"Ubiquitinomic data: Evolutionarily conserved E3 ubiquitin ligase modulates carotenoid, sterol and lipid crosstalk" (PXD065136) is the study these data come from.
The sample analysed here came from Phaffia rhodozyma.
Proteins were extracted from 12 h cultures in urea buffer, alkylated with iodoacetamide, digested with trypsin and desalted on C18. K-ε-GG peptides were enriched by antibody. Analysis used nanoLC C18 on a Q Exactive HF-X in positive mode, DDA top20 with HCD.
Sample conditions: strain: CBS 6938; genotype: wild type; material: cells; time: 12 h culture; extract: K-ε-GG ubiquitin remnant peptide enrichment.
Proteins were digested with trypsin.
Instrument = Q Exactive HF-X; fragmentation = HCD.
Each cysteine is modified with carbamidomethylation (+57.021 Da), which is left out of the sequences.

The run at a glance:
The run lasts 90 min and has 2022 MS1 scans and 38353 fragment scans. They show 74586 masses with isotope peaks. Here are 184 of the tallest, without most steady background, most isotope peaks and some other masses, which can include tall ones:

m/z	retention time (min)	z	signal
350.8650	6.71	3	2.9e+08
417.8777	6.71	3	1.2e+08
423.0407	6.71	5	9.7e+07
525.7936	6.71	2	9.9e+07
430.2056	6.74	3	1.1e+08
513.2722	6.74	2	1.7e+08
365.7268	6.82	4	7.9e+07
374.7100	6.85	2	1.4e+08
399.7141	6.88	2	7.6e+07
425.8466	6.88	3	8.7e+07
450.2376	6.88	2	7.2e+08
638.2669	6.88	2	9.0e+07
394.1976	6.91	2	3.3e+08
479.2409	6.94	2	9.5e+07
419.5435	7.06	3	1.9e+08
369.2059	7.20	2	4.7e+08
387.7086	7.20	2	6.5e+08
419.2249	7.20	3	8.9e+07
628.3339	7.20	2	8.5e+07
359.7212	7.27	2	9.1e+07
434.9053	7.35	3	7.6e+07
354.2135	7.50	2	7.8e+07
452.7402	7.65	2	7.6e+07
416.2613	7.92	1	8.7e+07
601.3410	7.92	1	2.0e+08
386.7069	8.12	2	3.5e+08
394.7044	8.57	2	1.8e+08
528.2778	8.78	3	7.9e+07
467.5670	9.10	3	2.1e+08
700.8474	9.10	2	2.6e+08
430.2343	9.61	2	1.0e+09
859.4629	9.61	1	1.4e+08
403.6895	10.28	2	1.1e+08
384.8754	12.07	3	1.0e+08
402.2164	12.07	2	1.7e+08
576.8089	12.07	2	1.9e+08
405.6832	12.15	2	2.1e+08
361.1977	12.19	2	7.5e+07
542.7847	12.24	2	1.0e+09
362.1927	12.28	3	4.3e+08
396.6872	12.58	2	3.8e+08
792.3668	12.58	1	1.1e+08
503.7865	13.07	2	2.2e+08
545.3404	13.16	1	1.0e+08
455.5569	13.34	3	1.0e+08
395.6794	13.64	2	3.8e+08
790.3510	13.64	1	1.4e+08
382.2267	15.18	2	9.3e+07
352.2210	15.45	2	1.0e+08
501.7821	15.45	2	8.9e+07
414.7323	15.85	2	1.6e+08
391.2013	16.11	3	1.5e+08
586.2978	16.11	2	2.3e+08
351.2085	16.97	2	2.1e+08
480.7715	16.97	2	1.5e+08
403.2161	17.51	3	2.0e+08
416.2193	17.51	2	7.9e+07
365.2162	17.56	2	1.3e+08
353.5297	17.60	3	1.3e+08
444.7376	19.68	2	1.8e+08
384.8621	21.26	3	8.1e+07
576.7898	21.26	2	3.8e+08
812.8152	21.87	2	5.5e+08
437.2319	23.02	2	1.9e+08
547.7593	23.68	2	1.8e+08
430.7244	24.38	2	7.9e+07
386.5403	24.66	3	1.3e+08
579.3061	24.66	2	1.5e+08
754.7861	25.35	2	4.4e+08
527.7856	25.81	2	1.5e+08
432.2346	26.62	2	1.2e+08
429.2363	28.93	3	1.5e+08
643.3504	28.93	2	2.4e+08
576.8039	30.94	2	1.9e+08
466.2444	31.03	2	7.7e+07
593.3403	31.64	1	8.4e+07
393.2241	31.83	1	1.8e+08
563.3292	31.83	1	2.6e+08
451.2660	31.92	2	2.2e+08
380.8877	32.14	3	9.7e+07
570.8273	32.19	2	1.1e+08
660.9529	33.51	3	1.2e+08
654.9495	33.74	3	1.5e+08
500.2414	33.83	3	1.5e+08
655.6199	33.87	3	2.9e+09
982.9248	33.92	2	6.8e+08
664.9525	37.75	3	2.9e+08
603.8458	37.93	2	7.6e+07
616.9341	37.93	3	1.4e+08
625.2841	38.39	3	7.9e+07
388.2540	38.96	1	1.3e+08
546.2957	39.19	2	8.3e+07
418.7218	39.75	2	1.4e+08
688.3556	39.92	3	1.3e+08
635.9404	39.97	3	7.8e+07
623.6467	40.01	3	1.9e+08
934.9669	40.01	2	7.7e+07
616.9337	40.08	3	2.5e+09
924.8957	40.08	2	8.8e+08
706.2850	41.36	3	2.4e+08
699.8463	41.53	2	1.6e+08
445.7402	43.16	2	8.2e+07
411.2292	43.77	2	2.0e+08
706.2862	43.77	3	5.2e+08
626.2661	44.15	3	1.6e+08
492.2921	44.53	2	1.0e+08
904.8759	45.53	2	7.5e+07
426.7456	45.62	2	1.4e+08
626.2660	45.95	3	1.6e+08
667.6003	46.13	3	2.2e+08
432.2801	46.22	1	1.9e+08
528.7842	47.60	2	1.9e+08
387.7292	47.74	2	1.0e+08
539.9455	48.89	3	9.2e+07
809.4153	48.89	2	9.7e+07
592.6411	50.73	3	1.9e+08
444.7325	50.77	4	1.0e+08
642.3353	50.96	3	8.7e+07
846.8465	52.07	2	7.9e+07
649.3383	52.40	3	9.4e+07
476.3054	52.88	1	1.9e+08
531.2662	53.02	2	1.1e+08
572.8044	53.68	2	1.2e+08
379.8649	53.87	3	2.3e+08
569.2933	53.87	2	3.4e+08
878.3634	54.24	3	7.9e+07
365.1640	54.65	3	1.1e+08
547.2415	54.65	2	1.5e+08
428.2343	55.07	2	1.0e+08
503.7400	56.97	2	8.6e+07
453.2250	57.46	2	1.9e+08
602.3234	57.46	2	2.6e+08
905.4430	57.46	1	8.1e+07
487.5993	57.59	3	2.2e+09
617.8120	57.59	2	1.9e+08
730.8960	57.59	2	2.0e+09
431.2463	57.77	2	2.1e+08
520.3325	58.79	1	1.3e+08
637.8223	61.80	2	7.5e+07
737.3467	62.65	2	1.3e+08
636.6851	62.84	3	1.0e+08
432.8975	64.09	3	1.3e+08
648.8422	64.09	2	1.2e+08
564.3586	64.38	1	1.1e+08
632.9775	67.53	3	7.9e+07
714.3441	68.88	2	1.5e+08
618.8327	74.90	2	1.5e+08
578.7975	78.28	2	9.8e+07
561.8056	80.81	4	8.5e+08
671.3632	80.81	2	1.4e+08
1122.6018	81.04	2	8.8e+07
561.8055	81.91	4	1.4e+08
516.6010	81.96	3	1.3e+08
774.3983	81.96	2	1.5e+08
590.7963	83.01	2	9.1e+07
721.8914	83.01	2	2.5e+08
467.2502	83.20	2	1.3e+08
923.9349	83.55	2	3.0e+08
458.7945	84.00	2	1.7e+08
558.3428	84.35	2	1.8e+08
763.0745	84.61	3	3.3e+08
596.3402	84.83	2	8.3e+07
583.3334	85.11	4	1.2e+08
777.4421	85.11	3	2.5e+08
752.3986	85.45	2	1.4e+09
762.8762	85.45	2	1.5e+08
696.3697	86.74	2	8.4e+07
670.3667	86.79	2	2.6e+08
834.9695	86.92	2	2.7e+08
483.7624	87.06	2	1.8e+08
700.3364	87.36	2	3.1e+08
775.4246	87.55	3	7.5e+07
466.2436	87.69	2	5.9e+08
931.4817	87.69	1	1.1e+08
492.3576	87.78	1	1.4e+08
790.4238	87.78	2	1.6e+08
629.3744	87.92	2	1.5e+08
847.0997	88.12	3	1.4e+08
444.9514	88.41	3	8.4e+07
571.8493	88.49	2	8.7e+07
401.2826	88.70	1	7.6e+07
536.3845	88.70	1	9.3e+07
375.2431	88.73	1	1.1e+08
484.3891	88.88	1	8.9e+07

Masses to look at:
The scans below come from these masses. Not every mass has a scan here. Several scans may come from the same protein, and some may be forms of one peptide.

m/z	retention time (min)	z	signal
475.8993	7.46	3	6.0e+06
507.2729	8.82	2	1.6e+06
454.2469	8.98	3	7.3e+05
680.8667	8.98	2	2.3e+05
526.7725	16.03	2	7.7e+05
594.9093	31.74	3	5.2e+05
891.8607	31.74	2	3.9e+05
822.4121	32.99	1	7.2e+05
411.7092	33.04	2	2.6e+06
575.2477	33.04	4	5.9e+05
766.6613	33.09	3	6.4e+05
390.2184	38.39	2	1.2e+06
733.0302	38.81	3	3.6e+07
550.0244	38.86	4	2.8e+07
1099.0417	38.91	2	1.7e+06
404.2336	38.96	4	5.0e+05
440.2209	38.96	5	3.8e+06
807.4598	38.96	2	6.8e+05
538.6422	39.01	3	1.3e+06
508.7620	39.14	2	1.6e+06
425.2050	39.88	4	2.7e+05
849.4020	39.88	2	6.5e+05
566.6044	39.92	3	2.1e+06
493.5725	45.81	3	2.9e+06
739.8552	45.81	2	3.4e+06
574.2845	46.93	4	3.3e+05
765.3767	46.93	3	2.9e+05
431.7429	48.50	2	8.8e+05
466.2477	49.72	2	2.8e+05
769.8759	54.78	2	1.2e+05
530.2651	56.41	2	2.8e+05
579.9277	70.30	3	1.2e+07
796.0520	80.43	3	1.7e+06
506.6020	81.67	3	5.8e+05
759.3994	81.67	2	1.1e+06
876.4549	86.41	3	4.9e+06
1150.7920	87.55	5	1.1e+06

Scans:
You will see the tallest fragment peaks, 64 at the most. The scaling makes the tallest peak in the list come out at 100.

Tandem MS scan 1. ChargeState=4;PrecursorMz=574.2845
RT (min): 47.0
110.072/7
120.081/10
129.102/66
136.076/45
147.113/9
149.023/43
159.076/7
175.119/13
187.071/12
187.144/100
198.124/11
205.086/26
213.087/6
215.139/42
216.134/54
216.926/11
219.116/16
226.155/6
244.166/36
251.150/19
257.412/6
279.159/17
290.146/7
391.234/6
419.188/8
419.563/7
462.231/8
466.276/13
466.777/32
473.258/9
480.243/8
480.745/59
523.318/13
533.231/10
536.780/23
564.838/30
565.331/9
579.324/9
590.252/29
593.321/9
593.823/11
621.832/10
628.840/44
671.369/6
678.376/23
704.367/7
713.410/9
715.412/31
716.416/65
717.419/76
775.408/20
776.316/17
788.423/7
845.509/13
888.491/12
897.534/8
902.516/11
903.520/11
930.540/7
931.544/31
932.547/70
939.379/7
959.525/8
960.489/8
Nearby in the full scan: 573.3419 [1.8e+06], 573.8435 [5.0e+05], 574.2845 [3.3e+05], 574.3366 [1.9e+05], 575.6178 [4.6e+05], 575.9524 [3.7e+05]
Best match: LAEK[+114.0429]HLEHIAVYGEGNEDR (0.99)
Protein: Glutamine synthetase (A0A0F7SH52, Phaffia rhodozyma)
Fragment matches: 175.12 y1 +R, 290.15 y2 +D, 419.19 y3 +E, 533.23 y4 +N, 590.25 y5 +G, 776.32 y7 +GE, 939.38 y8 +Y, 536.78 b8 2+, 593.32 b9 2+ +I, 628.84 b10 2+ +A, 419.56 b10 3+, 678.38 b11 2+ +V, 788.42 b13 2+ +YG, 110.07 imm(H), 136.08 imm(Y), 593.82 b9 2+ iso1

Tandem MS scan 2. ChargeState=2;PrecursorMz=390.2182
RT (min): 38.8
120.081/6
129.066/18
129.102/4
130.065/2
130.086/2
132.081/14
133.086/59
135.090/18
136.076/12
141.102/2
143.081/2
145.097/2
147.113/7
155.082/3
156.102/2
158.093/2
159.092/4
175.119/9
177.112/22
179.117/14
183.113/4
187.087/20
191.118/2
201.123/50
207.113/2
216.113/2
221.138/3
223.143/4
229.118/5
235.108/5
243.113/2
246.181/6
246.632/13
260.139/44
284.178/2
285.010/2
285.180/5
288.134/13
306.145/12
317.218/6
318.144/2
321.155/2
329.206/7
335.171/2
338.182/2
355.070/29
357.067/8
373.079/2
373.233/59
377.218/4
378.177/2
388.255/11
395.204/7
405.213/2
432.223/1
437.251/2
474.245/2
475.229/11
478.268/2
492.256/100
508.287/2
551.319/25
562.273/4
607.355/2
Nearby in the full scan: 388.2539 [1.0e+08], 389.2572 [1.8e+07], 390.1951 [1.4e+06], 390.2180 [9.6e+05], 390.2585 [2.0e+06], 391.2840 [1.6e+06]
Best match: DLYAAVK (0.98)
Protein: Ketol-acid reductoisomerase, mitochondrial (A0A0F7SK34, Phaffia rhodozyma)
Fragment matches: 147.11 y1 +K, 246.18 y2 +V, 317.22 y3 +A, 388.26 y4 +A, 551.32 y5 +Y, 229.12 b2 +DL, 129.10 y1-H2O, 130.09 y1-NH3, 201.12 a2, 136.08 imm(Y)

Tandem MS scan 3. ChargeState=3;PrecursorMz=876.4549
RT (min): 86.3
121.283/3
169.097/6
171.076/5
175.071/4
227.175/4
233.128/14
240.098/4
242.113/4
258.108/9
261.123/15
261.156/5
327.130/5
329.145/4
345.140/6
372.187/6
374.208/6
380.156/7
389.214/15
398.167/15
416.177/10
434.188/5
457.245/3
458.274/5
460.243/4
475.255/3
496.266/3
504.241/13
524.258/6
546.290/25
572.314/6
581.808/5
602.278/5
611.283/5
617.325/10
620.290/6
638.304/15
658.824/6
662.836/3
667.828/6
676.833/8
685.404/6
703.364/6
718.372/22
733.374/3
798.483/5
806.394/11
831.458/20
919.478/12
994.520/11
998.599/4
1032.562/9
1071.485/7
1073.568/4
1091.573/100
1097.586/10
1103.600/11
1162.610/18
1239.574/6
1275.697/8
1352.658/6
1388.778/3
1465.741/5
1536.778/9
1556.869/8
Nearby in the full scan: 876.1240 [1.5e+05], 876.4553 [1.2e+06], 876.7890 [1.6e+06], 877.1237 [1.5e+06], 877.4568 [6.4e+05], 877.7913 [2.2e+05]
Best match: SSTSAPAFAHNPALLAPYLTLDQGGK (0.99)
Protein: Glutamine synthetase (A0A0F7SH52, Phaffia rhodozyma)
Fragment matches: 261.16 y3 +GGK, 389.21 y4 +Q, 504.24 y5 +D, 617.33 y6 +L, 718.37 y7 +T, 831.46 y8 +L, 994.52 y9 +Y, 1091.57 y10 +P, 546.29 y10 2+, 1162.61 y11 +A, 581.81 y11 2+, 1275.70 y12 +L, 1388.78 y13 +L, 1556.87 y15 +PA, 1097.59 y21 2+, 175.07 b2 +SS, 434.19 b5 +TSA, 602.28 b7 +PA, 1071.49 b11, 1239.57 b13 +PA, 620.29 b13 2+, 1352.66 b14 +L, 676.83 b14 2+, 1465.74 b15 +L, 733.37 b15 2+, 1536.78 b16 +A, 372.19 y4-NH3, 1073.57 y10-H2O, 258.11 b3-H2O, 345.14 b4-H2O, 416.18 b5-H2O, 611.28 b13-H2O 2+, 667.83 b14-H2O 2+, 169.10 int(AP), 227.18 int(LL), 233.13 int(PY-CO), 261.12 int(PY), 374.21 int(PYL), 475.26 int(PYLT), 524.26 int(PAFAH), 638.30 int(PAFAHN), 703.36 int(PYLTLD)

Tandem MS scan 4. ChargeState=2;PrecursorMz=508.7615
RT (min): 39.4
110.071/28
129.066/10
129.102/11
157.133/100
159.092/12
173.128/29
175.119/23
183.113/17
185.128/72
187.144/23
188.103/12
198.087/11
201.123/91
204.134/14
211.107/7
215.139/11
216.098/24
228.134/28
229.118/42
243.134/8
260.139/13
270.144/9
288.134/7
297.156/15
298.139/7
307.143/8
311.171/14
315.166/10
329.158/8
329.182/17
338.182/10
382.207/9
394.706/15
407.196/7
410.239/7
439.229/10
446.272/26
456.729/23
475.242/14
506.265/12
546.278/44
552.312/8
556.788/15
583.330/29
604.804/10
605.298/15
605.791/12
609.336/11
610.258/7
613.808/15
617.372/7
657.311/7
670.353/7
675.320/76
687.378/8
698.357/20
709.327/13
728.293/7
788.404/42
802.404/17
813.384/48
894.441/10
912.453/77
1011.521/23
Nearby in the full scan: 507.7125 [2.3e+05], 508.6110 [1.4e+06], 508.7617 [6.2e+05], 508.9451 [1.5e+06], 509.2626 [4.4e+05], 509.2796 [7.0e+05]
Best match: DLIEAHYR (0.99)
Protein: Glutamine synthetase (A0A0F7SH52, Phaffia rhodozyma)
Fragment matches: 175.12 y1 +R, 338.18 y2 +Y, 475.24 y3 +H, 546.28 y4 +A, 675.32 y5 +E, 788.40 y6 +I, 394.71 y6 2+, 229.12 b2 +DL, 657.31 y5-H2O, 329.16 y5-H2O 2+, 211.11 b2-H2O, 201.12 a2, 110.07 imm(H)

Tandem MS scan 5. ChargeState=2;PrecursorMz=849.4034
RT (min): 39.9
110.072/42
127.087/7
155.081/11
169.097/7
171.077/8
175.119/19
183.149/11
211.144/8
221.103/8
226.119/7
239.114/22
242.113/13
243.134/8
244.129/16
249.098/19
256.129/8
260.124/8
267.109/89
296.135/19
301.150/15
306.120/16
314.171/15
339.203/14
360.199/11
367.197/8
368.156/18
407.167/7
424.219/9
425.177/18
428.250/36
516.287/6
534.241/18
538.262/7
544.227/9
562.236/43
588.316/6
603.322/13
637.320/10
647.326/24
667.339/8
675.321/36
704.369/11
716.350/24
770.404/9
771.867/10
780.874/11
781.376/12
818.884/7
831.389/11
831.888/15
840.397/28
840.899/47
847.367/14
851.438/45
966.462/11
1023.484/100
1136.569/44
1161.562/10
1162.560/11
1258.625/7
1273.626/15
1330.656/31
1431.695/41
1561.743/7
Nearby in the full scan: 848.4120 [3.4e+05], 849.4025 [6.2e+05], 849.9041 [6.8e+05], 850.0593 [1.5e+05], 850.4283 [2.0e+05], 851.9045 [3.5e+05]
Best match: HETGHIGDFTSGVANR (0.99)
Protein: Glutamine synthetase (A0A0F7SH52, Phaffia rhodozyma)
Fragment matches: 175.12 y1 +R, 360.20 y3 +AN, 516.29 y5 +GV, 603.32 y6 +S, 704.37 y7 +T, 851.44 y8 +F, 966.46 y9 +D, 1023.48 y10 +G, 1136.57 y11 +I, 1273.63 y12 +H, 637.32 y12 2+, 1330.66 y13 +G, 1431.70 y14 +T, 716.35 y14 2+, 780.87 y15 2+ +E, 267.11 b2 +HE, 368.16 b3 +T, 425.18 b4 +G, 562.24 b5 +H, 675.32 b6 +I, 847.37 b8 +GD, 771.87 y15-H2O 2+, 249.10 b2-H2O, 407.17 b4-H2O, 544.23 b5-H2O, 239.11 a2, 534.24 a5, 647.33 a6, 840.40 prec-H2O 2+, 226.12 int(SGV-H2O), 244.13 int(SGV), 296.14 int(TGH), 110.07 imm(H), 781.38 y15 2+ iso1, 840.90 prec-H2O 2+ iso1

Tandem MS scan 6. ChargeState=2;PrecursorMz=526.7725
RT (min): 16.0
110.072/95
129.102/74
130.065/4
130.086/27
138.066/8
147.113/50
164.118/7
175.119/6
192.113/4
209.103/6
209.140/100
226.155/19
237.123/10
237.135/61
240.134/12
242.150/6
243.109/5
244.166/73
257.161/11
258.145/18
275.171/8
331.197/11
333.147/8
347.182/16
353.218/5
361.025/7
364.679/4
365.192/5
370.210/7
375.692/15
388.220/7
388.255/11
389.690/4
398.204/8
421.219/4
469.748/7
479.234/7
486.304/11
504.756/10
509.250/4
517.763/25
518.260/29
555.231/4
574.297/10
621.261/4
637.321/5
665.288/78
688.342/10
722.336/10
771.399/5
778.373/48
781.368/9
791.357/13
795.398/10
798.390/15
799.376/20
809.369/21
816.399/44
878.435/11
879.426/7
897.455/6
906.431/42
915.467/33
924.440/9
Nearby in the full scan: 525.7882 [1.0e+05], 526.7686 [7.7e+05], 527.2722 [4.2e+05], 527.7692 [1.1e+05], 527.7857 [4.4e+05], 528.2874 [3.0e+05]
Best match: HVQNWGSPK (0.90)
Fragment matches: 147.11 y1 +K, 244.17 y2 +P, 331.20 y3 +S, 388.22 y4 +G, 574.30 y5 +W, 688.34 y6 +N, 816.40 y7 +Q, 915.47 y8 +V, 237.14 b2 +HV, 365.19 b3 +Q, 479.23 b4 +N, 722.34 b6 +WG, 809.37 b7 +S, 129.10 y1-H2O, 130.09 y1-NH3, 226.16 y2-H2O, 370.21 y4-H2O, 798.39 y7-H2O, 799.38 y7-NH3, 897.46 y8-H2O, 347.18 b3-H2O, 791.36 b7-H2O, 209.14 a2, 781.37 a7, 517.76 prec-H2O 2+, 243.11 int(QN), 110.07 imm(H), 518.26 prec-H2O 2+ iso1
Likely also present: TYREDLQK, charge 2, m/z 526.77; its peaks: 275.17 y2, 388.26 y3, 421.22 b3, 665.29 b5, 778.37 b6, 906.43 b7

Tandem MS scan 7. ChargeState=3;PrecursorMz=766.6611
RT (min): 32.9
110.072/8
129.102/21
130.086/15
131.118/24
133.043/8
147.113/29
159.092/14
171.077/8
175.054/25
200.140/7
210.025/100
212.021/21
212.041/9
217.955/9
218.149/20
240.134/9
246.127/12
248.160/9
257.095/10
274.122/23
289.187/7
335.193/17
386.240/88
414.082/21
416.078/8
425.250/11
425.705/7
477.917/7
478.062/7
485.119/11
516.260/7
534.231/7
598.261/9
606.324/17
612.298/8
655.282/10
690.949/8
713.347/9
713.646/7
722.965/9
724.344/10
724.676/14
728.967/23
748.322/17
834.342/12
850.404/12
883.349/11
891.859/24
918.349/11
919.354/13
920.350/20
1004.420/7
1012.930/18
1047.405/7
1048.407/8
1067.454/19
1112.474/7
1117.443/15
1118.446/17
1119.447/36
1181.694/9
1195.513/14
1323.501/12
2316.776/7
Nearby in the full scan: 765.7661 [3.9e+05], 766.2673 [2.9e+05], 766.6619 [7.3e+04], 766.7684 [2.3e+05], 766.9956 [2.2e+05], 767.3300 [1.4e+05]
Best match: ICK[+114.0429]DGDWNGAGCHTNYSTK (0.99)
Protein: Glutamine synthetase (A0A0F7SH52, Phaffia rhodozyma)
Fragment matches: 147.11 y1 +K, 248.16 y2 +T, 335.19 y3 +S, 612.30 y5 +NY, 713.35 y6 +T, 850.40 y7 +H, 425.71 y7 2+, 1067.45 y9 +GC, 534.23 y9 2+, 1195.51 y11 +GA, 598.26 y11 2+, 655.28 y12 2+ +N, 748.32 y13 2+ +W, 834.34 y15 2+ +GD, 891.86 y16 2+ +D, 1012.93 y17 2+ +K[+114.0429], 728.97 y18 3+ +C, 274.12 b2 +IC, 516.26 b3 +K[+114.0429], 129.10 y1-H2O, 130.09 y1-NH3, 883.35 y16-NH3 2+, 1004.42 y17-NH3 2+, 246.13 a2, 110.07 imm(H), 133.04 imm(C(cam))

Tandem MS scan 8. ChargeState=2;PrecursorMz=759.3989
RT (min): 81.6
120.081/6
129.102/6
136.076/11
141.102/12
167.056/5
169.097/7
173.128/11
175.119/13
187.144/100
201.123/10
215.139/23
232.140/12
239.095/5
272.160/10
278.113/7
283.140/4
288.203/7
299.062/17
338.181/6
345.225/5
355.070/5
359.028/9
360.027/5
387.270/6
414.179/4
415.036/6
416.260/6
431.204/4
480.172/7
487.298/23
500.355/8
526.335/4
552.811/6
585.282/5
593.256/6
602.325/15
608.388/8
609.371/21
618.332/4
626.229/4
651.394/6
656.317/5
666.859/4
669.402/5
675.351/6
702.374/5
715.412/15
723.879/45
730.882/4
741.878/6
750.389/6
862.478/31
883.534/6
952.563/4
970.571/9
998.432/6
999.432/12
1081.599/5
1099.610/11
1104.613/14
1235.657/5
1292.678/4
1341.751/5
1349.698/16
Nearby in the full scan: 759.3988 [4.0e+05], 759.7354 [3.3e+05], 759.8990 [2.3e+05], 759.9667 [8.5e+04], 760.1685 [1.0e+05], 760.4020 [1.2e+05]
Best match: APGGMK[+114.0429]FIDAAIGR (0.99)
Protein: Glutamine synthetase (A0A0F7SH52, Phaffia rhodozyma)
Fragment matches: 175.12 y1 +R, 232.14 y2 +G, 345.23 y3 +I, 416.26 y4 +A, 487.30 y5 +A, 602.33 y6 +D, 715.41 y7 +I, 862.48 y8 +F, 1104.61 y9 +K[+114.0429], 552.81 y9 2+, 1235.66 y10 +M, 618.33 y10 2+, 1292.68 y11 +G, 1349.70 y12 +G, 675.35 y12 2+, 723.88 y13 2+ +P, 169.10 b2 +AP, 283.14 b4 +GG, 414.18 b5 +M, 656.32 b6 +K[+114.0429], 141.10 a2, 750.39 prec-H2O 2+, 431.20 int(GMK[+114.0429]), 585.28 int(PGGMK[+114.0429]), 120.08 imm(F)

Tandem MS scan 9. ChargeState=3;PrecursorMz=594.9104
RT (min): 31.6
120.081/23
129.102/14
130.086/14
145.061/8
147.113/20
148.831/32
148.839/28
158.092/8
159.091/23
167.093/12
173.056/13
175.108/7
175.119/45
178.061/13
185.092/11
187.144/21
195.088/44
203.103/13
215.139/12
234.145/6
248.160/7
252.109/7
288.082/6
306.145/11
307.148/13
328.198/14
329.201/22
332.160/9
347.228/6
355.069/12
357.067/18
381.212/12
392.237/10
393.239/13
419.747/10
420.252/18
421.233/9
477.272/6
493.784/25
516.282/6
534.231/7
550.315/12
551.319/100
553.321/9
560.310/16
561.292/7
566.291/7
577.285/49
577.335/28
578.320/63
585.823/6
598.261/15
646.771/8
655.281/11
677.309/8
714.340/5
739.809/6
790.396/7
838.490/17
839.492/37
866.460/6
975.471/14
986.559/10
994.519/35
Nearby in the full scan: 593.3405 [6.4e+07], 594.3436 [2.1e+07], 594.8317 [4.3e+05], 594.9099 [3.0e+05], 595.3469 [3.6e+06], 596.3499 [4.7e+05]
Against scan 7, this peptide measures about 515.25 Da lighter. Shared peaks include scan 7's y1, y2, y9 2+, y11 2+ and y12 2+.
Best match: DGDWNGAGCHTNYSTK (0.90)
Protein: Glutamine synthetase (A0A0F7SH52, Phaffia rhodozyma)
Fragment matches: 147.11 y1 +K, 248.16 y2 +T, 534.23 y9 2+, 598.26 y11 2+ +GA, 655.28 y12 2+ +N, 173.06 b2 +DG, 288.08 b3 +D, 129.10 y1-H2O, 130.09 y1-NH3, 646.77 y12-NH3 2+, 739.81 y13-NH3 2+, 145.06 a2, 159.09 imm(W)

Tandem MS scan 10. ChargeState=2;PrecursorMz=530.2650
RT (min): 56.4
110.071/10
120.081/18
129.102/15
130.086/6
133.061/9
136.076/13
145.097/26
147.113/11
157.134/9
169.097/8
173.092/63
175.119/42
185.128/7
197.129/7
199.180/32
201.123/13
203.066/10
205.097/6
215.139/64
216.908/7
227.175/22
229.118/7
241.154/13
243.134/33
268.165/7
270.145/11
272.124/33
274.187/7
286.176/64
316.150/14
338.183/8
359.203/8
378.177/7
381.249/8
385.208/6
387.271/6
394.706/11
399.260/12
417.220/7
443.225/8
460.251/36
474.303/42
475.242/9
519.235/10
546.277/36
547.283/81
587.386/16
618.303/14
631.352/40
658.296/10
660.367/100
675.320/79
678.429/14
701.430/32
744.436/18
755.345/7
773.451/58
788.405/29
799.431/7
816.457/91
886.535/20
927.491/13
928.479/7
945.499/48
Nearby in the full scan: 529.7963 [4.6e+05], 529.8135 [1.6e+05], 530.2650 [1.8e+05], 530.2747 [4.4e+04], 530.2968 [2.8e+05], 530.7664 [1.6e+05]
Relative to scan 4, this peptide measures about 43.01 Da heavier. Recurring here: scan 4's y1, y2, y3, y4, y5, y6 and y6 2+. Shifted by that mass: that scan's b2 to 272.12.
Best match: [+43.0058]-DLIEAHYR (0.50)
Protein: Glutamine synthetase (A0A0F7SH52, Phaffia rhodozyma), if the peptide is right
Fragment matches: 175.12 y1 +R, 338.18 y2 +Y, 475.24 y3 +H, 546.28 y4 +A, 675.32 y5 +E, 788.41 y6 +I, 394.71 y6 2+, 272.12 b2 +[+43.0058]-DL, 385.21 b3 +I, 658.30 y5-NH3, 110.07 imm(H), 136.08 imm(Y)

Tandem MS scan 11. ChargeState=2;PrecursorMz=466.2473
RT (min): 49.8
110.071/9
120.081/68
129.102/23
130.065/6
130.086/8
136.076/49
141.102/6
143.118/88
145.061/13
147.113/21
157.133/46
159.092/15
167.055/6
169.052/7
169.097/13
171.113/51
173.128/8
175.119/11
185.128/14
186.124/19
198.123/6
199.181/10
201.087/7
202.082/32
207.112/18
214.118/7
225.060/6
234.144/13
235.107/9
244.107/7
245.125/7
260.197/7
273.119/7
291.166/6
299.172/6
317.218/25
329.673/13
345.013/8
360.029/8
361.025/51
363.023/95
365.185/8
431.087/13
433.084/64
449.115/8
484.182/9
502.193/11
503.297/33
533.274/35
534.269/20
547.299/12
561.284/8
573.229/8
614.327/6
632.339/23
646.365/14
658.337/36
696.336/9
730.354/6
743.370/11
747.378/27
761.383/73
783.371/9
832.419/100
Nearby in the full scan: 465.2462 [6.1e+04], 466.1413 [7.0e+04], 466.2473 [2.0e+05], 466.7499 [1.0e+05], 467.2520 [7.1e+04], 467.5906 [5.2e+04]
Best match: VAEEWGIK (0.99)
Protein: Glutamine synthetase (A0A0F7SH52, Phaffia rhodozyma)
Fragment matches: 147.11 y1 +K, 260.20 y2 +I, 317.22 y3 +G, 503.30 y4 +W, 632.34 y5 +E, 761.38 y6 +E, 832.42 y7 +A, 171.11 b2 +VA, 129.10 y1-H2O, 130.09 y1-NH3, 614.33 y5-H2O, 743.37 y6-H2O, 143.12 a2, 502.19 int(EEWG), 159.09 imm(W)
Likely also present: SGGAPPWMK, charge 2, m/z 465.73; its peaks: 145.06 b2, 202.08 b3, 273.12 b4, 561.28 y4, 658.34 y5

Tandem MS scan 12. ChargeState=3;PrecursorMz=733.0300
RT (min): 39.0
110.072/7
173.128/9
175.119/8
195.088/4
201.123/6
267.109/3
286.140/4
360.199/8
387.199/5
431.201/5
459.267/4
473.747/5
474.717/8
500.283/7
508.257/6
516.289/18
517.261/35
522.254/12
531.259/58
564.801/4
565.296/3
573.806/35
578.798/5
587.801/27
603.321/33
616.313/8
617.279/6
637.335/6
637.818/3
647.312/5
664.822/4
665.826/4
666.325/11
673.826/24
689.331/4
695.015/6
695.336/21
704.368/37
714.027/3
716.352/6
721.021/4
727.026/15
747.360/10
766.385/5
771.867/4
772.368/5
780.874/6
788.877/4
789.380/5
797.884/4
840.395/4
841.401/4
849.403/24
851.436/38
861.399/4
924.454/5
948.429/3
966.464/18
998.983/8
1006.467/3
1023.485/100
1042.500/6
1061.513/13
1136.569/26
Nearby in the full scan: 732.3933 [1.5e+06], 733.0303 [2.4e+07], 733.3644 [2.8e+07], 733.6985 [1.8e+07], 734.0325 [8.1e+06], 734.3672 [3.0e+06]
Compared with scan 5, this peptide measures about 499.28 Da heavier. The peaks in common include scan 5's y6, y7, y8, y9, y10, y11, y14 2+ and y15 2+. Shifted by that mass: that scan's b2 to 766.39 (b6 here), b4 to 924.45 (b8 here), b5 to 1061.51 (b9 here).
Best match: LSGK[+114.0429]HETGHIGDFTSGVANR (0.99)
Protein: Glutamine synthetase (A0A0F7SH52, Phaffia rhodozyma)
Fragment matches: 175.12 y1 +R, 360.20 y3 +AN, 459.27 y4 +V, 516.29 y5 +G, 603.32 y6 +S, 704.37 y7 +T, 851.44 y8 +F, 966.46 y9 +D, 1023.49 y10 +G, 1136.57 y11 +I, 665.83 y13 2+ +GH, 716.35 y14 2+ +T, 780.87 y15 2+ +E, 849.40 y16 2+ +H, 998.98 y18 2+ +GK[+114.0429], 666.33 y18 3+, 1042.50 y19 2+ +S, 695.34 y19 3+, 201.12 b2 +LS, 500.28 b4 +GK[+114.0429], 637.34 b5 +H, 766.39 b6 +E, 924.45 b8 +TG, 1061.51 b9 +H, 531.26 b9 2+, 587.80 b10 2+ +I, 616.31 b11 2+ +G, 673.83 b12 2+ +D, 747.36 b13 2+ +F, 797.88 b14 2+ +T, 841.40 b15 2+ +S, 1006.47 y10-NH3, 771.87 y15-H2O 2+, 772.37 y15-NH3 2+, 840.40 y16-H2O 2+, 522.25 b9-H2O 2+, 578.80 b10-H2O 2+, 664.82 b12-H2O 2+, 788.88 b14-H2O 2+, 861.40 b16-NH3 2+, 173.13 a2, 727.03 prec-H2O 3+, 195.09 int(GH), 267.11 int(HE), 286.14 int(IGD), 387.20 int(SGK[+114.0429]), 110.07 imm(H), 789.38 b14-H2O 2+ iso1

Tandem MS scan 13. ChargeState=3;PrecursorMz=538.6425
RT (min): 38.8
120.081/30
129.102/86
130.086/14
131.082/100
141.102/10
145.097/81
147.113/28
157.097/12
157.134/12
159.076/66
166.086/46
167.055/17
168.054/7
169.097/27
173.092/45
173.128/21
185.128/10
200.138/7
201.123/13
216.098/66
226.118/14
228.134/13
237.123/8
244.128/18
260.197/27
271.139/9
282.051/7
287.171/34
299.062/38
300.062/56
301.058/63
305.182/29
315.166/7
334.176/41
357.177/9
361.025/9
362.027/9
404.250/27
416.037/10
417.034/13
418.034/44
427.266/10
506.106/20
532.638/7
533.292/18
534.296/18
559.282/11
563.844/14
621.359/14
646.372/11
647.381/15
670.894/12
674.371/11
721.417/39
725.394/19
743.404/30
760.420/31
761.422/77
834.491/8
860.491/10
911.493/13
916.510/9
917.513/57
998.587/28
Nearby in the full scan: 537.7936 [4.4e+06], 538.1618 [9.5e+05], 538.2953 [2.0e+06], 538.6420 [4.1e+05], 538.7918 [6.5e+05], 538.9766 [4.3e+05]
Best match: TATVDKPVKDVAELK (0.99)
Protein: Glutamine synthetase (A0A0F7SH52, Phaffia rhodozyma)
Fragment matches: 147.11 y1 +K, 260.20 y2 +L, 674.37 y6, 998.59 y9 +PVK, 563.84 y10 2+ +K, 621.36 y11 2+ +D, 670.89 y12 2+ +V, 721.42 y13 2+ +T, 173.09 b2 +TA, 129.10 y1-H2O, 130.09 y1-NH3, 725.39 b14-H2O 2+, 145.10 a2, 532.64 prec-H2O 3+
Likely also present: SAGVNLEVGTK, charge 2, m/z 537.79; its peaks: 159.08 b2, 216.10 b3, 305.18 y3, 315.17 b4, 404.25 y4, 533.29 y5, 760.42 y7, 916.51 y9

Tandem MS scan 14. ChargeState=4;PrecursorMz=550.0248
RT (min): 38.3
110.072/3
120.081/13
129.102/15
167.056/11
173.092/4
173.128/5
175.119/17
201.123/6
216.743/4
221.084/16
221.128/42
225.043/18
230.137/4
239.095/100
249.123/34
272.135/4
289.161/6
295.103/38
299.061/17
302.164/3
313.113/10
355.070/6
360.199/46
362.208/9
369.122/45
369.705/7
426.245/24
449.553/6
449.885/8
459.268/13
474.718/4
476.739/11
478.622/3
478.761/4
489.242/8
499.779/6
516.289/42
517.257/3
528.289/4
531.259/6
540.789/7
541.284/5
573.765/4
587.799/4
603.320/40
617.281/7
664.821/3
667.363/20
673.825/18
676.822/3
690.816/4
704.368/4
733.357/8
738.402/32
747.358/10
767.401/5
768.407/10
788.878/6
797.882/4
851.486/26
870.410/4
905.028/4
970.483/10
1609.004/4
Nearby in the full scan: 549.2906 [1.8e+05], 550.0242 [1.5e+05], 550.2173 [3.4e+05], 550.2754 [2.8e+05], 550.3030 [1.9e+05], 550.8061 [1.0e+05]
The same neutral mass as scan 12, in a different charge state. Shared peaks include scan 12's b13 2+, b14 2+, y1, y3, y4, y5, y6 and y7.
Best match: LSGK[+114.0429]HETGHIGDFTSGVANR (0.99)
Protein: Glutamine synthetase (A0A0F7SH52, Phaffia rhodozyma)
Fragment matches: 175.12 y1 +R, 289.16 y2 +N, 360.20 y3 +A, 459.27 y4 +V, 230.14 y4 2+, 516.29 y5 +G, 603.32 y6 +S, 302.16 y6 2+, 704.37 y7 +T, 201.12 b2 +LS, 531.26 b9 2+, 587.80 b10 2+ +I, 673.83 b12 2+ +GD, 449.55 b12 3+, 747.36 b13 2+ +F, 797.88 b14 2+ +T, 272.14 y2-NH3, 664.82 b12-H2O 2+, 788.88 b14-H2O 2+, 173.13 a2, 110.07 imm(H), 120.08 imm(F), 449.89 b12 3+ iso1

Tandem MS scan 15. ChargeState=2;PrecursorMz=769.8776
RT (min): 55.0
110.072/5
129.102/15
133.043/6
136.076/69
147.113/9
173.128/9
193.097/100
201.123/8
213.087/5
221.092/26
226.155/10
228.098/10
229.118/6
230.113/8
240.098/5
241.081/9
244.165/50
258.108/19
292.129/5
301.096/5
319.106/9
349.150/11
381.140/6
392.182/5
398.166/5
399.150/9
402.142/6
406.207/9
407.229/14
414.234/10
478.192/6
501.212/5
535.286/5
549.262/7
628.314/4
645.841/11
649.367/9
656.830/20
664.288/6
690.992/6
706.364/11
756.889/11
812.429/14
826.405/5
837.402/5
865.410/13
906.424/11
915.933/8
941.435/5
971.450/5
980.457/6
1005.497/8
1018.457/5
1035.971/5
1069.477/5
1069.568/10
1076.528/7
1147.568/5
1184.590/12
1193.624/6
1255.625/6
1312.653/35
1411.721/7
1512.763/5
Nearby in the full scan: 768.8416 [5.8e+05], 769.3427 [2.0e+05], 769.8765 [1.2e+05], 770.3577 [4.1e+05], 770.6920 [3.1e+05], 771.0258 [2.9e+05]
Compared with scan 2, the neutral mass is about 759.32 Da heavier. Recurring here: that scan's b2. Shifted by that mass: scan 2's y1 to 906.42 (y7 here), y2 to 1005.50 (y8 here), y3 to 1076.53 (y9 here), y4 to 1147.57 (y10 here).
Best match: DLYAAVK[+114.0429]DGSETR (0.99)
Protein: Ketol-acid reductoisomerase, mitochondrial (A0A0F7SK34, Phaffia rhodozyma)
Fragment matches: 549.26 y5, 664.29 y6 +D, 906.42 y7 +K[+114.0429], 1005.50 y8 +V, 1076.53 y9 +A, 1147.57 y10 +A, 229.12 b2 +DL, 392.18 b3 +Y, 201.12 a2, 136.08 imm(Y)
Likely also present: GYQETGCTVGADGSLYNKYPK, charge 3, m/z 770.02; its peaks: 147.11 y1, 221.09 b2, 244.17 y2, 349.15 b3, 407.23 y3, 478.19 b4, 649.37 y5, 812.43 y6, 1069.57 y9, 1184.59 y10, 1255.63 y11, 1312.65 y12, 1411.72 y13, 1512.76 y14

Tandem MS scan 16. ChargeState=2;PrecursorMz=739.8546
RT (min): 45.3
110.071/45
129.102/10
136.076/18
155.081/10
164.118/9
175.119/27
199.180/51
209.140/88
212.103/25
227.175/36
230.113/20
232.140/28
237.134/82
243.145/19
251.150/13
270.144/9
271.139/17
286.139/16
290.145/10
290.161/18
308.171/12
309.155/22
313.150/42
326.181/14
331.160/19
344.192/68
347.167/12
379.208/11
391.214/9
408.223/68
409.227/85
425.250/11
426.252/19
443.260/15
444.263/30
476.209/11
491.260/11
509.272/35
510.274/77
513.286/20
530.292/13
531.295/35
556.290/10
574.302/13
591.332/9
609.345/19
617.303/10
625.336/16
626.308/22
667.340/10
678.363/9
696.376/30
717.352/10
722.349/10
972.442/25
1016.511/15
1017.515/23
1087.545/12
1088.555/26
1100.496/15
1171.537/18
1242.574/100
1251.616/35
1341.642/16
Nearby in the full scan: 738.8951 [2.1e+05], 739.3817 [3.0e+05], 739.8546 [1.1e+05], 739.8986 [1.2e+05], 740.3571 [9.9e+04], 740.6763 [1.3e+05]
Best match: HVAAQGYGYLEDR (0.99)
Protein: Glutamine synthetase (A0A0F7SH52, Phaffia rhodozyma)
Fragment matches: 175.12 y1 +R, 290.15 y2 +D, 972.44 y8, 1100.50 y9 +Q, 1171.54 y10 +A, 1242.57 y11 +A, 1341.64 y12 +V, 237.13 b2 +HV, 308.17 b3 +A, 379.21 b4 +A, 290.16 b3-H2O, 209.14 a2, 271.14 int(AAQ), 110.07 imm(H), 136.08 imm(Y)

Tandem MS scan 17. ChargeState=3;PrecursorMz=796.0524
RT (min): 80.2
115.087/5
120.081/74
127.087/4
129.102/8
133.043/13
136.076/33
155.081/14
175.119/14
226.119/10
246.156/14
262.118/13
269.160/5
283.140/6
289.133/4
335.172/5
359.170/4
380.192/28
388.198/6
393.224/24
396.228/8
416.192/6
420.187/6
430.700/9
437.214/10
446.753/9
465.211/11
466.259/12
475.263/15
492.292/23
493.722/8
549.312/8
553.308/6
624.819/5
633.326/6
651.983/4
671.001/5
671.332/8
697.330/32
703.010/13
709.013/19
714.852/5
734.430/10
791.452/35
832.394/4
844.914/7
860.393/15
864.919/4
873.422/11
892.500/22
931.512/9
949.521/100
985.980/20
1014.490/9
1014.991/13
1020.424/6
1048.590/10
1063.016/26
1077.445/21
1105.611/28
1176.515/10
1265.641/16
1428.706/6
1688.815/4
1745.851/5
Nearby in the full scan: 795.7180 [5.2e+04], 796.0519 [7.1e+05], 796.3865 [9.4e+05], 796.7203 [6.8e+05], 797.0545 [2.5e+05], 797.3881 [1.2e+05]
Best match: GGFPGPQGPYYCGVGTGK[+114.0429]VFAR (0.99)
Protein: Glutamine synthetase (A0A0F7SH52, Phaffia rhodozyma)
Fragment matches: 175.12 y1 +R, 246.16 y2 +A, 393.22 y3 +F, 492.29 y4 +V, 734.43 y5 +K[+114.0429], 791.45 y6 +G, 396.23 y6 2+, 892.50 y7 +T, 446.75 y7 2+, 949.52 y8 +G, 475.26 y8 2+, 1048.59 y9 +V, 1105.61 y10 +G, 553.31 y10 2+, 1265.64 y11 +C, 633.33 y11 2+, 1428.71 y12 +Y, 714.85 y12 2+, 1688.82 y14 +PY, 844.91 y14 2+, 1745.85 y15 +G, 873.42 y15 2+, 985.98 y17 2+ +PQ, 1014.49 y18 2+ +G, 1063.02 y19 2+ +P, 709.01 y19 3+, 262.12 b3 +GGF, 359.17 b4 +P, 416.19 b5 +G, 931.51 y8-H2O, 466.26 y8-H2O 2+, 864.92 y15-NH3 2+, 388.20 a5, 127.09 int(PG-CO), 155.08 int(PG), 226.12 int(PQ), 283.14 int(GPQ), 380.19 int(PGPQ), 437.21 int(PGPQG), 120.08 imm(F), 133.04 imm(C(cam)), 136.08 imm(Y), 1014.99 y18 2+ iso1

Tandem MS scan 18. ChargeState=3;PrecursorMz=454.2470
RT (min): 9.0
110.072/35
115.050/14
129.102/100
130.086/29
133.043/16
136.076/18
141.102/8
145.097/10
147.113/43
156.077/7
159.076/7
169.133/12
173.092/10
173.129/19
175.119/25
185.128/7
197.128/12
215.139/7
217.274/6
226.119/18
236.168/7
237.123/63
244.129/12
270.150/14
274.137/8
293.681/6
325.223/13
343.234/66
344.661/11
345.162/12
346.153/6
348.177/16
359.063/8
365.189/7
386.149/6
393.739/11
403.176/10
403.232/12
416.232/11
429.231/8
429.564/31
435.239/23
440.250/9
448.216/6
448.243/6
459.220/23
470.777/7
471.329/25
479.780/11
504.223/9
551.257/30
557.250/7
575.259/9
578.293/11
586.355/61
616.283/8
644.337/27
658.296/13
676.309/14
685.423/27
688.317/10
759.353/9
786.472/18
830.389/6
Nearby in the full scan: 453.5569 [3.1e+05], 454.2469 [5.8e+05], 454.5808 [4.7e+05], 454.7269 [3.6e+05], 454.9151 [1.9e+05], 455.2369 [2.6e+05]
Best match: CK[+114.0429]TATVDKPVK (0.99)
Protein: Glutamine synthetase (A0A0F7SH52, Phaffia rhodozyma)
Fragment matches: 147.11 y1 +K, 343.23 y3 +PV, 471.33 y4 +K, 236.17 y4 2+, 586.36 y5 +D, 293.68 y5 2+, 685.42 y6 +V, 786.47 y7 +T, 393.74 y7 2+, 479.78 y9 2+ +TA, 403.18 b2 +CK[+114.0429], 504.22 b3 +T, 575.26 b4 +A, 676.31 b5 +T, 129.10 y1-H2O, 130.09 y1-NH3, 325.22 y3-H2O, 470.78 y9-H2O 2+, 386.15 b2-NH3, 557.25 b4-H2O, 658.30 b5-H2O, 133.04 a1, 448.24 prec-H2O 3+, 274.14 int(TAT), 440.25 int(VDKP)

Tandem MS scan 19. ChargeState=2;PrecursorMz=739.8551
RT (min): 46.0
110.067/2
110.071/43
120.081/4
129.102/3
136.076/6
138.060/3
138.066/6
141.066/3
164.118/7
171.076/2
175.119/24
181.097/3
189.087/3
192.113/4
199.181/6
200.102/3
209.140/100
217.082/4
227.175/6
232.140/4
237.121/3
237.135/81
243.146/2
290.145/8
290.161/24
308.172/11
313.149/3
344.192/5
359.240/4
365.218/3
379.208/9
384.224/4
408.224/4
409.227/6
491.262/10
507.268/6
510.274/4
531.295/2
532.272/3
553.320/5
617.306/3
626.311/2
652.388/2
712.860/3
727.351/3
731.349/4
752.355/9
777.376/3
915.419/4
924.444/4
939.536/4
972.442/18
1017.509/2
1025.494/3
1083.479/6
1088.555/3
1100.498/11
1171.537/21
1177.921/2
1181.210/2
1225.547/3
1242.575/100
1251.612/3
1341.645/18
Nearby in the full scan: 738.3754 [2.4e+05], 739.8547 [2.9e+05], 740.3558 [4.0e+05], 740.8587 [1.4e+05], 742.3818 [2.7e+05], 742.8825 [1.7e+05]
The same precursor as scan 16. The peaks in common include scan 16's b4, y1, y2, y8, y9, y10, y11 and y12.
Best match: HVAAQGYGYLEDR (0.99)
Protein: Glutamine synthetase (A0A0F7SH52, Phaffia rhodozyma)
Fragment matches: 175.12 y1 +R, 290.15 y2 +D, 532.27 y4 +LE, 752.36 y6 +GY, 915.42 y7 +Y, 972.44 y8 +G, 1100.50 y9 +Q, 1171.54 y10 +A, 1242.58 y11 +A, 1341.65 y12 +V, 237.14 b2 +HV, 308.17 b3 +A, 379.21 b4 +A, 507.27 b5 +Q, 727.35 b7 +GY, 1083.48 y9-NH3, 1225.55 y11-NH3, 290.16 b3-H2O, 209.14 a2, 200.10 int(AQ), 110.07 imm(H), 136.08 imm(Y)

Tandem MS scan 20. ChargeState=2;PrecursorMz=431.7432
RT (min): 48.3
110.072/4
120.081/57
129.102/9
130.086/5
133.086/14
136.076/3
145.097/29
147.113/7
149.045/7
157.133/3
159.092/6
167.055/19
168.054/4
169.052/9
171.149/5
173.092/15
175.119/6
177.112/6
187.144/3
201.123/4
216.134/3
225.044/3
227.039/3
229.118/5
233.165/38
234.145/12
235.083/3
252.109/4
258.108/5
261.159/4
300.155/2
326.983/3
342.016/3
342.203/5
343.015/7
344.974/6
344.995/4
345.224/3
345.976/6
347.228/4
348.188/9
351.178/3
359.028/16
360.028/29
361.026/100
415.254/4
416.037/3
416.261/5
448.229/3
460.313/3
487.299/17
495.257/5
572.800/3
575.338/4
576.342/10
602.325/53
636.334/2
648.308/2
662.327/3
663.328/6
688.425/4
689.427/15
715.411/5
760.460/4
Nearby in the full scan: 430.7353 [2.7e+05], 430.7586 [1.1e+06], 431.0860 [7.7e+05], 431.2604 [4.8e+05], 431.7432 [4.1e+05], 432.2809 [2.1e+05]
Against scan 8, this peptide measures about 655.31 Da lighter. The peaks in common include that scan's y1, y3, y4, y5, y6 and y7.
Best match: FIDAAIGR (0.99)
Protein: Glutamine synthetase (A0A0F7SH52, Phaffia rhodozyma)
Fragment matches: 175.12 y1 +R, 345.22 y3 +IG, 416.26 y4 +A, 487.30 y5 +A, 602.33 y6 +D, 715.41 y7 +I, 261.16 b2 +FI, 233.17 a2, 348.19 a3, 258.11 int(DAA), 300.16 int(IDA), 120.08 imm(F)
Likely also present: TAIDIISK, charge 2, m/z 430.76; its peaks: 147.11 y1, 173.09 b2, 234.15 y2, 347.23 y3, 460.31 y4, 575.34 y5, 688.43 y6

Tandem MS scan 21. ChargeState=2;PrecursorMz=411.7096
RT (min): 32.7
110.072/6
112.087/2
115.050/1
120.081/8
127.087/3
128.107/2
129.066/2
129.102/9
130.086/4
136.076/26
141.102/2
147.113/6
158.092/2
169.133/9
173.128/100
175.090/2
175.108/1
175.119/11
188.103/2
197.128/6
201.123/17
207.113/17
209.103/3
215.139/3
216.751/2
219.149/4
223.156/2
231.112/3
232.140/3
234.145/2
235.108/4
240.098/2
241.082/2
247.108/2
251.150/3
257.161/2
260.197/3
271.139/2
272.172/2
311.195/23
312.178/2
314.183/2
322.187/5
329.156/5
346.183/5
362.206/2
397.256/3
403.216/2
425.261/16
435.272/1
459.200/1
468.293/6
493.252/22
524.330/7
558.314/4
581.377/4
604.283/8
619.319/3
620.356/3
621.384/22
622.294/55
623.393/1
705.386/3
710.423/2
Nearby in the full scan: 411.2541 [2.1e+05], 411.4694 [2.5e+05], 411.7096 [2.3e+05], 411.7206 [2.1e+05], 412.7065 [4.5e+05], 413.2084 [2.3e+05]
Best match: SLEFNGR (0.99)
Protein: Ketol-acid reductoisomerase, mitochondrial (A0A0F7SK34, Phaffia rhodozyma)
Fragment matches: 175.12 y1 +R, 232.14 y2 +G, 346.18 y3 +N, 493.25 y4 +F, 622.29 y5 +E, 201.12 b2 +SL, 158.09 y1-NH3, 329.16 y3-NH3, 604.28 y5-H2O, 173.13 a2, 112.09 imm(R-NH3), 120.08 imm(F)

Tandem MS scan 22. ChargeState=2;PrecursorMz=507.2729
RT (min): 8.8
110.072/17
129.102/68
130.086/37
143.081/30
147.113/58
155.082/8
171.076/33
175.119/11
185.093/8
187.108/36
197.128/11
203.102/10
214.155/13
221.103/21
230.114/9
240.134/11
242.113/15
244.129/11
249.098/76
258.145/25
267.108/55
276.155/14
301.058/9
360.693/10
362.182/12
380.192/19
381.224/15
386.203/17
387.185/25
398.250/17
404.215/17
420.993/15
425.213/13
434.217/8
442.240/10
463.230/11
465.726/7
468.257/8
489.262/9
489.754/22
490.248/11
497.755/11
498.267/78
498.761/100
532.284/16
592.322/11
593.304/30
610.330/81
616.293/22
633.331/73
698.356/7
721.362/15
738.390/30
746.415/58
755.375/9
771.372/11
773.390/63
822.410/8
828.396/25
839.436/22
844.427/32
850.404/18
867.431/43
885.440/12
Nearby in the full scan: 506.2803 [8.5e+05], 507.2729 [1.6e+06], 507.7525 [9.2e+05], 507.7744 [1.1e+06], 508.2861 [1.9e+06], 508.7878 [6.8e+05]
Best match: QLRPDQEK (0.99)
Protein: Ketol-acid reductoisomerase, mitochondrial (A0A0F7SK34, Phaffia rhodozyma)
Fragment matches: 147.11 y1 +K, 276.16 y2 +E, 404.22 y3 +Q, 616.29 y5 +PD, 398.25 b3 +QLR, 610.33 b5 +PD, 738.39 b6 +Q, 867.43 b7 +E, 434.22 b7 2+, 129.10 y1-H2O, 130.09 y1-NH3, 258.15 y2-H2O, 386.20 y3-H2O, 387.19 y3-NH3, 755.38 y6-NH3, 381.22 b3-NH3, 592.32 b5-H2O, 593.30 b5-NH3, 721.36 b6-NH3, 360.69 b6-H2O 2+, 850.40 b7-NH3, 425.21 b7-H2O 2+, 214.16 a2, 839.44 a7, 498.27 prec-H2O 2+, 498.76 prec-NH3 2+

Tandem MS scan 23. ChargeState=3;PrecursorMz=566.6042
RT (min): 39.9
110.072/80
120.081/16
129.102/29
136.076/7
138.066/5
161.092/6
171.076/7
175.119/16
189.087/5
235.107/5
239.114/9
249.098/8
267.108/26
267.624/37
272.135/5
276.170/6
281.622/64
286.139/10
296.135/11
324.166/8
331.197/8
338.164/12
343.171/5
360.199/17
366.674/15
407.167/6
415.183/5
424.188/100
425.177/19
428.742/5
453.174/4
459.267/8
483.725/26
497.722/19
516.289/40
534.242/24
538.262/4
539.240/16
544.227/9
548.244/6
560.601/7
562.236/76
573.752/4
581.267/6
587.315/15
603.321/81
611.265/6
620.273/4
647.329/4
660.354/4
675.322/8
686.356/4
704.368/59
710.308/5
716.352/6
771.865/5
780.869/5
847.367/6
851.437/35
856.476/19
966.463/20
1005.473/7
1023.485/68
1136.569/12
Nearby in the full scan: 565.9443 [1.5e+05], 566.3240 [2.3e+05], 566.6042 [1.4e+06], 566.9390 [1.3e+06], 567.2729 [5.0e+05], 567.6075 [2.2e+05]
Same neutral mass as scan 5, at another charge and at about the same time. Recurring here: scan 5's y6, y7, y8, y9, y10, y11, y14 2+ and y15 2+.
Best match: HETGHIGDFTSGVANR (0.99)
Protein: Glutamine synthetase (A0A0F7SH52, Phaffia rhodozyma)
Fragment matches: 175.12 y1 +R, 360.20 y3 +AN, 459.27 y4 +V, 516.29 y5 +G, 603.32 y6 +S, 704.37 y7 +T, 851.44 y8 +F, 966.46 y9 +D, 1023.49 y10 +G, 1136.57 y11 +I, 716.35 y14 2+ +TGH, 780.87 y15 2+ +E, 267.11 b2 +HE, 425.18 b4 +TG, 562.24 b5 +H, 281.62 b5 2+, 675.32 b6 +I, 338.16 b6 2+, 366.67 b7 2+ +G, 847.37 b8 +D, 424.19 b8 2+, 497.72 b9 2+ +F, 548.24 b10 2+ +T, 620.27 b12 2+ +SG, 272.14 y2-NH3, 343.17 y3-NH3, 686.36 y7-H2O, 1005.47 y10-H2O, 771.87 y15-H2O 2+, 249.10 b2-H2O, 407.17 b4-H2O, 544.23 b5-H2O, 415.18 b8-H2O 2+, 539.24 b10-H2O 2+, 611.27 b12-H2O 2+, 239.11 a2, 534.24 a5, 647.33 a6, 560.60 prec-H2O 3+, 161.09 int(TS-CO), 171.08 int(TS-H2O), 189.09 int(TS), 286.14 int(IGD), 296.14 int(TGH), 110.07 imm(H), 120.08 imm(F)

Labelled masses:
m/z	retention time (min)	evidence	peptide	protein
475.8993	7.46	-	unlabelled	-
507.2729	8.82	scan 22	QLRPDQEK	Ketol-acid reductoisomerase, mitochondrial (A0A0F7SK34)
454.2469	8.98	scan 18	CK[+114.0429]TATVDKPVK	Glutamine synthetase (A0A0F7SH52)
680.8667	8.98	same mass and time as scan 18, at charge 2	CK[+114.0429]TATVDKPVK	Glutamine synthetase (A0A0F7SH52)
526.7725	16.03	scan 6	HVQNWGSPK	-
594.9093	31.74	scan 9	DGDWNGAGCHTNYSTK	Glutamine synthetase (A0A0F7SH52)
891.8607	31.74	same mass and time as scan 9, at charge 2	DGDWNGAGCHTNYSTK	Glutamine synthetase (A0A0F7SH52)
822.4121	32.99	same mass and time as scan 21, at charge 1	SLEFNGR	Ketol-acid reductoisomerase, mitochondrial (A0A0F7SK34)
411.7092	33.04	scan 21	SLEFNGR	Ketol-acid reductoisomerase, mitochondrial (A0A0F7SK34)
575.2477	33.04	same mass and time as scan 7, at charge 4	ICK[+114.0429]DGDWNGAGCHTNYSTK	Glutamine synthetase (A0A0F7SH52)
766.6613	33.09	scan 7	ICK[+114.0429]DGDWNGAGCHTNYSTK	Glutamine synthetase (A0A0F7SH52)
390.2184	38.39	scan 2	DLYAAVK	Ketol-acid reductoisomerase, mitochondrial (A0A0F7SK34)
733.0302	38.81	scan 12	LSGK[+114.0429]HETGHIGDFTSGVANR	Glutamine synthetase (A0A0F7SH52)
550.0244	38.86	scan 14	LSGK[+114.0429]HETGHIGDFTSGVANR	Glutamine synthetase (A0A0F7SH52)
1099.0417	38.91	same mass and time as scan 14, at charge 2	LSGK[+114.0429]HETGHIGDFTSGVANR	Glutamine synthetase (A0A0F7SH52)
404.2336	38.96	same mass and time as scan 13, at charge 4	TATVDKPVKDVAELK	Glutamine synthetase (A0A0F7SH52)
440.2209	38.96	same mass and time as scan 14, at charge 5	LSGK[+114.0429]HETGHIGDFTSGVANR	Glutamine synthetase (A0A0F7SH52)
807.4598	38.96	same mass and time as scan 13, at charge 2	TATVDKPVKDVAELK	Glutamine synthetase (A0A0F7SH52)
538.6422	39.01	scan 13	TATVDKPVKDVAELK	Glutamine synthetase (A0A0F7SH52)
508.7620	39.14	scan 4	DLIEAHYR	Glutamine synthetase (A0A0F7SH52)
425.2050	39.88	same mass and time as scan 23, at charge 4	HETGHIGDFTSGVANR	Glutamine synthetase (A0A0F7SH52)
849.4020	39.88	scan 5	HETGHIGDFTSGVANR	Glutamine synthetase (A0A0F7SH52)
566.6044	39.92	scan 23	HETGHIGDFTSGVANR	Glutamine synthetase (A0A0F7SH52)
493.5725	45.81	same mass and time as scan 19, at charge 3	HVAAQGYGYLEDR	Glutamine synthetase (A0A0F7SH52)
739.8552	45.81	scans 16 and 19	HVAAQGYGYLEDR	Glutamine synthetase (A0A0F7SH52)
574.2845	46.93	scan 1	LAEK[+114.0429]HLEHIAVYGEGNEDR	Glutamine synthetase (A0A0F7SH52)
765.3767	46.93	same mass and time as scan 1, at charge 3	LAEK[+114.0429]HLEHIAVYGEGNEDR	Glutamine synthetase (A0A0F7SH52)
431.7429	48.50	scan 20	FIDAAIGR	Glutamine synthetase (A0A0F7SH52)
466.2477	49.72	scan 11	VAEEWGIK	Glutamine synthetase (A0A0F7SH52)
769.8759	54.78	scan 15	DLYAAVK[+114.0429]DGSETR	Ketol-acid reductoisomerase, mitochondrial (A0A0F7SK34)
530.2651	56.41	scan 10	[+43.0058]-DLIEAHYR (uncertain)	Glutamine synthetase (A0A0F7SH52), if the peptide is right
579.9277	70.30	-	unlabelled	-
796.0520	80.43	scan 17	GGFPGPQGPYYCGVGTGK[+114.0429]VFAR	Glutamine synthetase (A0A0F7SH52)
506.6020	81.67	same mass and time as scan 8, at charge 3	APGGMK[+114.0429]FIDAAIGR	Glutamine synthetase (A0A0F7SH52)
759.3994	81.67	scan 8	APGGMK[+114.0429]FIDAAIGR	Glutamine synthetase (A0A0F7SH52)
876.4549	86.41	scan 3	SSTSAPAFAHNPALLAPYLTLDQGGK	Glutamine synthetase (A0A0F7SH52)
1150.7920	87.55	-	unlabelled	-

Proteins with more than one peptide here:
- Scans 1, 3, 4, 5, 7, 8, 9, 11, 12, 13, 14, 16, 17, 18, 19, 20 and 23: 14 peptides of Glutamine synthetase (A0A0F7SH52, Phaffia rhodozyma). These scans cover residues 3-28, 44-60, 154-183, 230-237, 244-262, 266-318 and 327-339 of its 360 residues. Scan 10 may belong here too.
- Scans 2, 15, 21 and 22: 4 peptides of Ketol-acid reductoisomerase, mitochondrial (A0A0F7SK34, Phaffia rhodozyma). These scans cover residues 343-355, 357-363 and 391-398 of its 398 residues.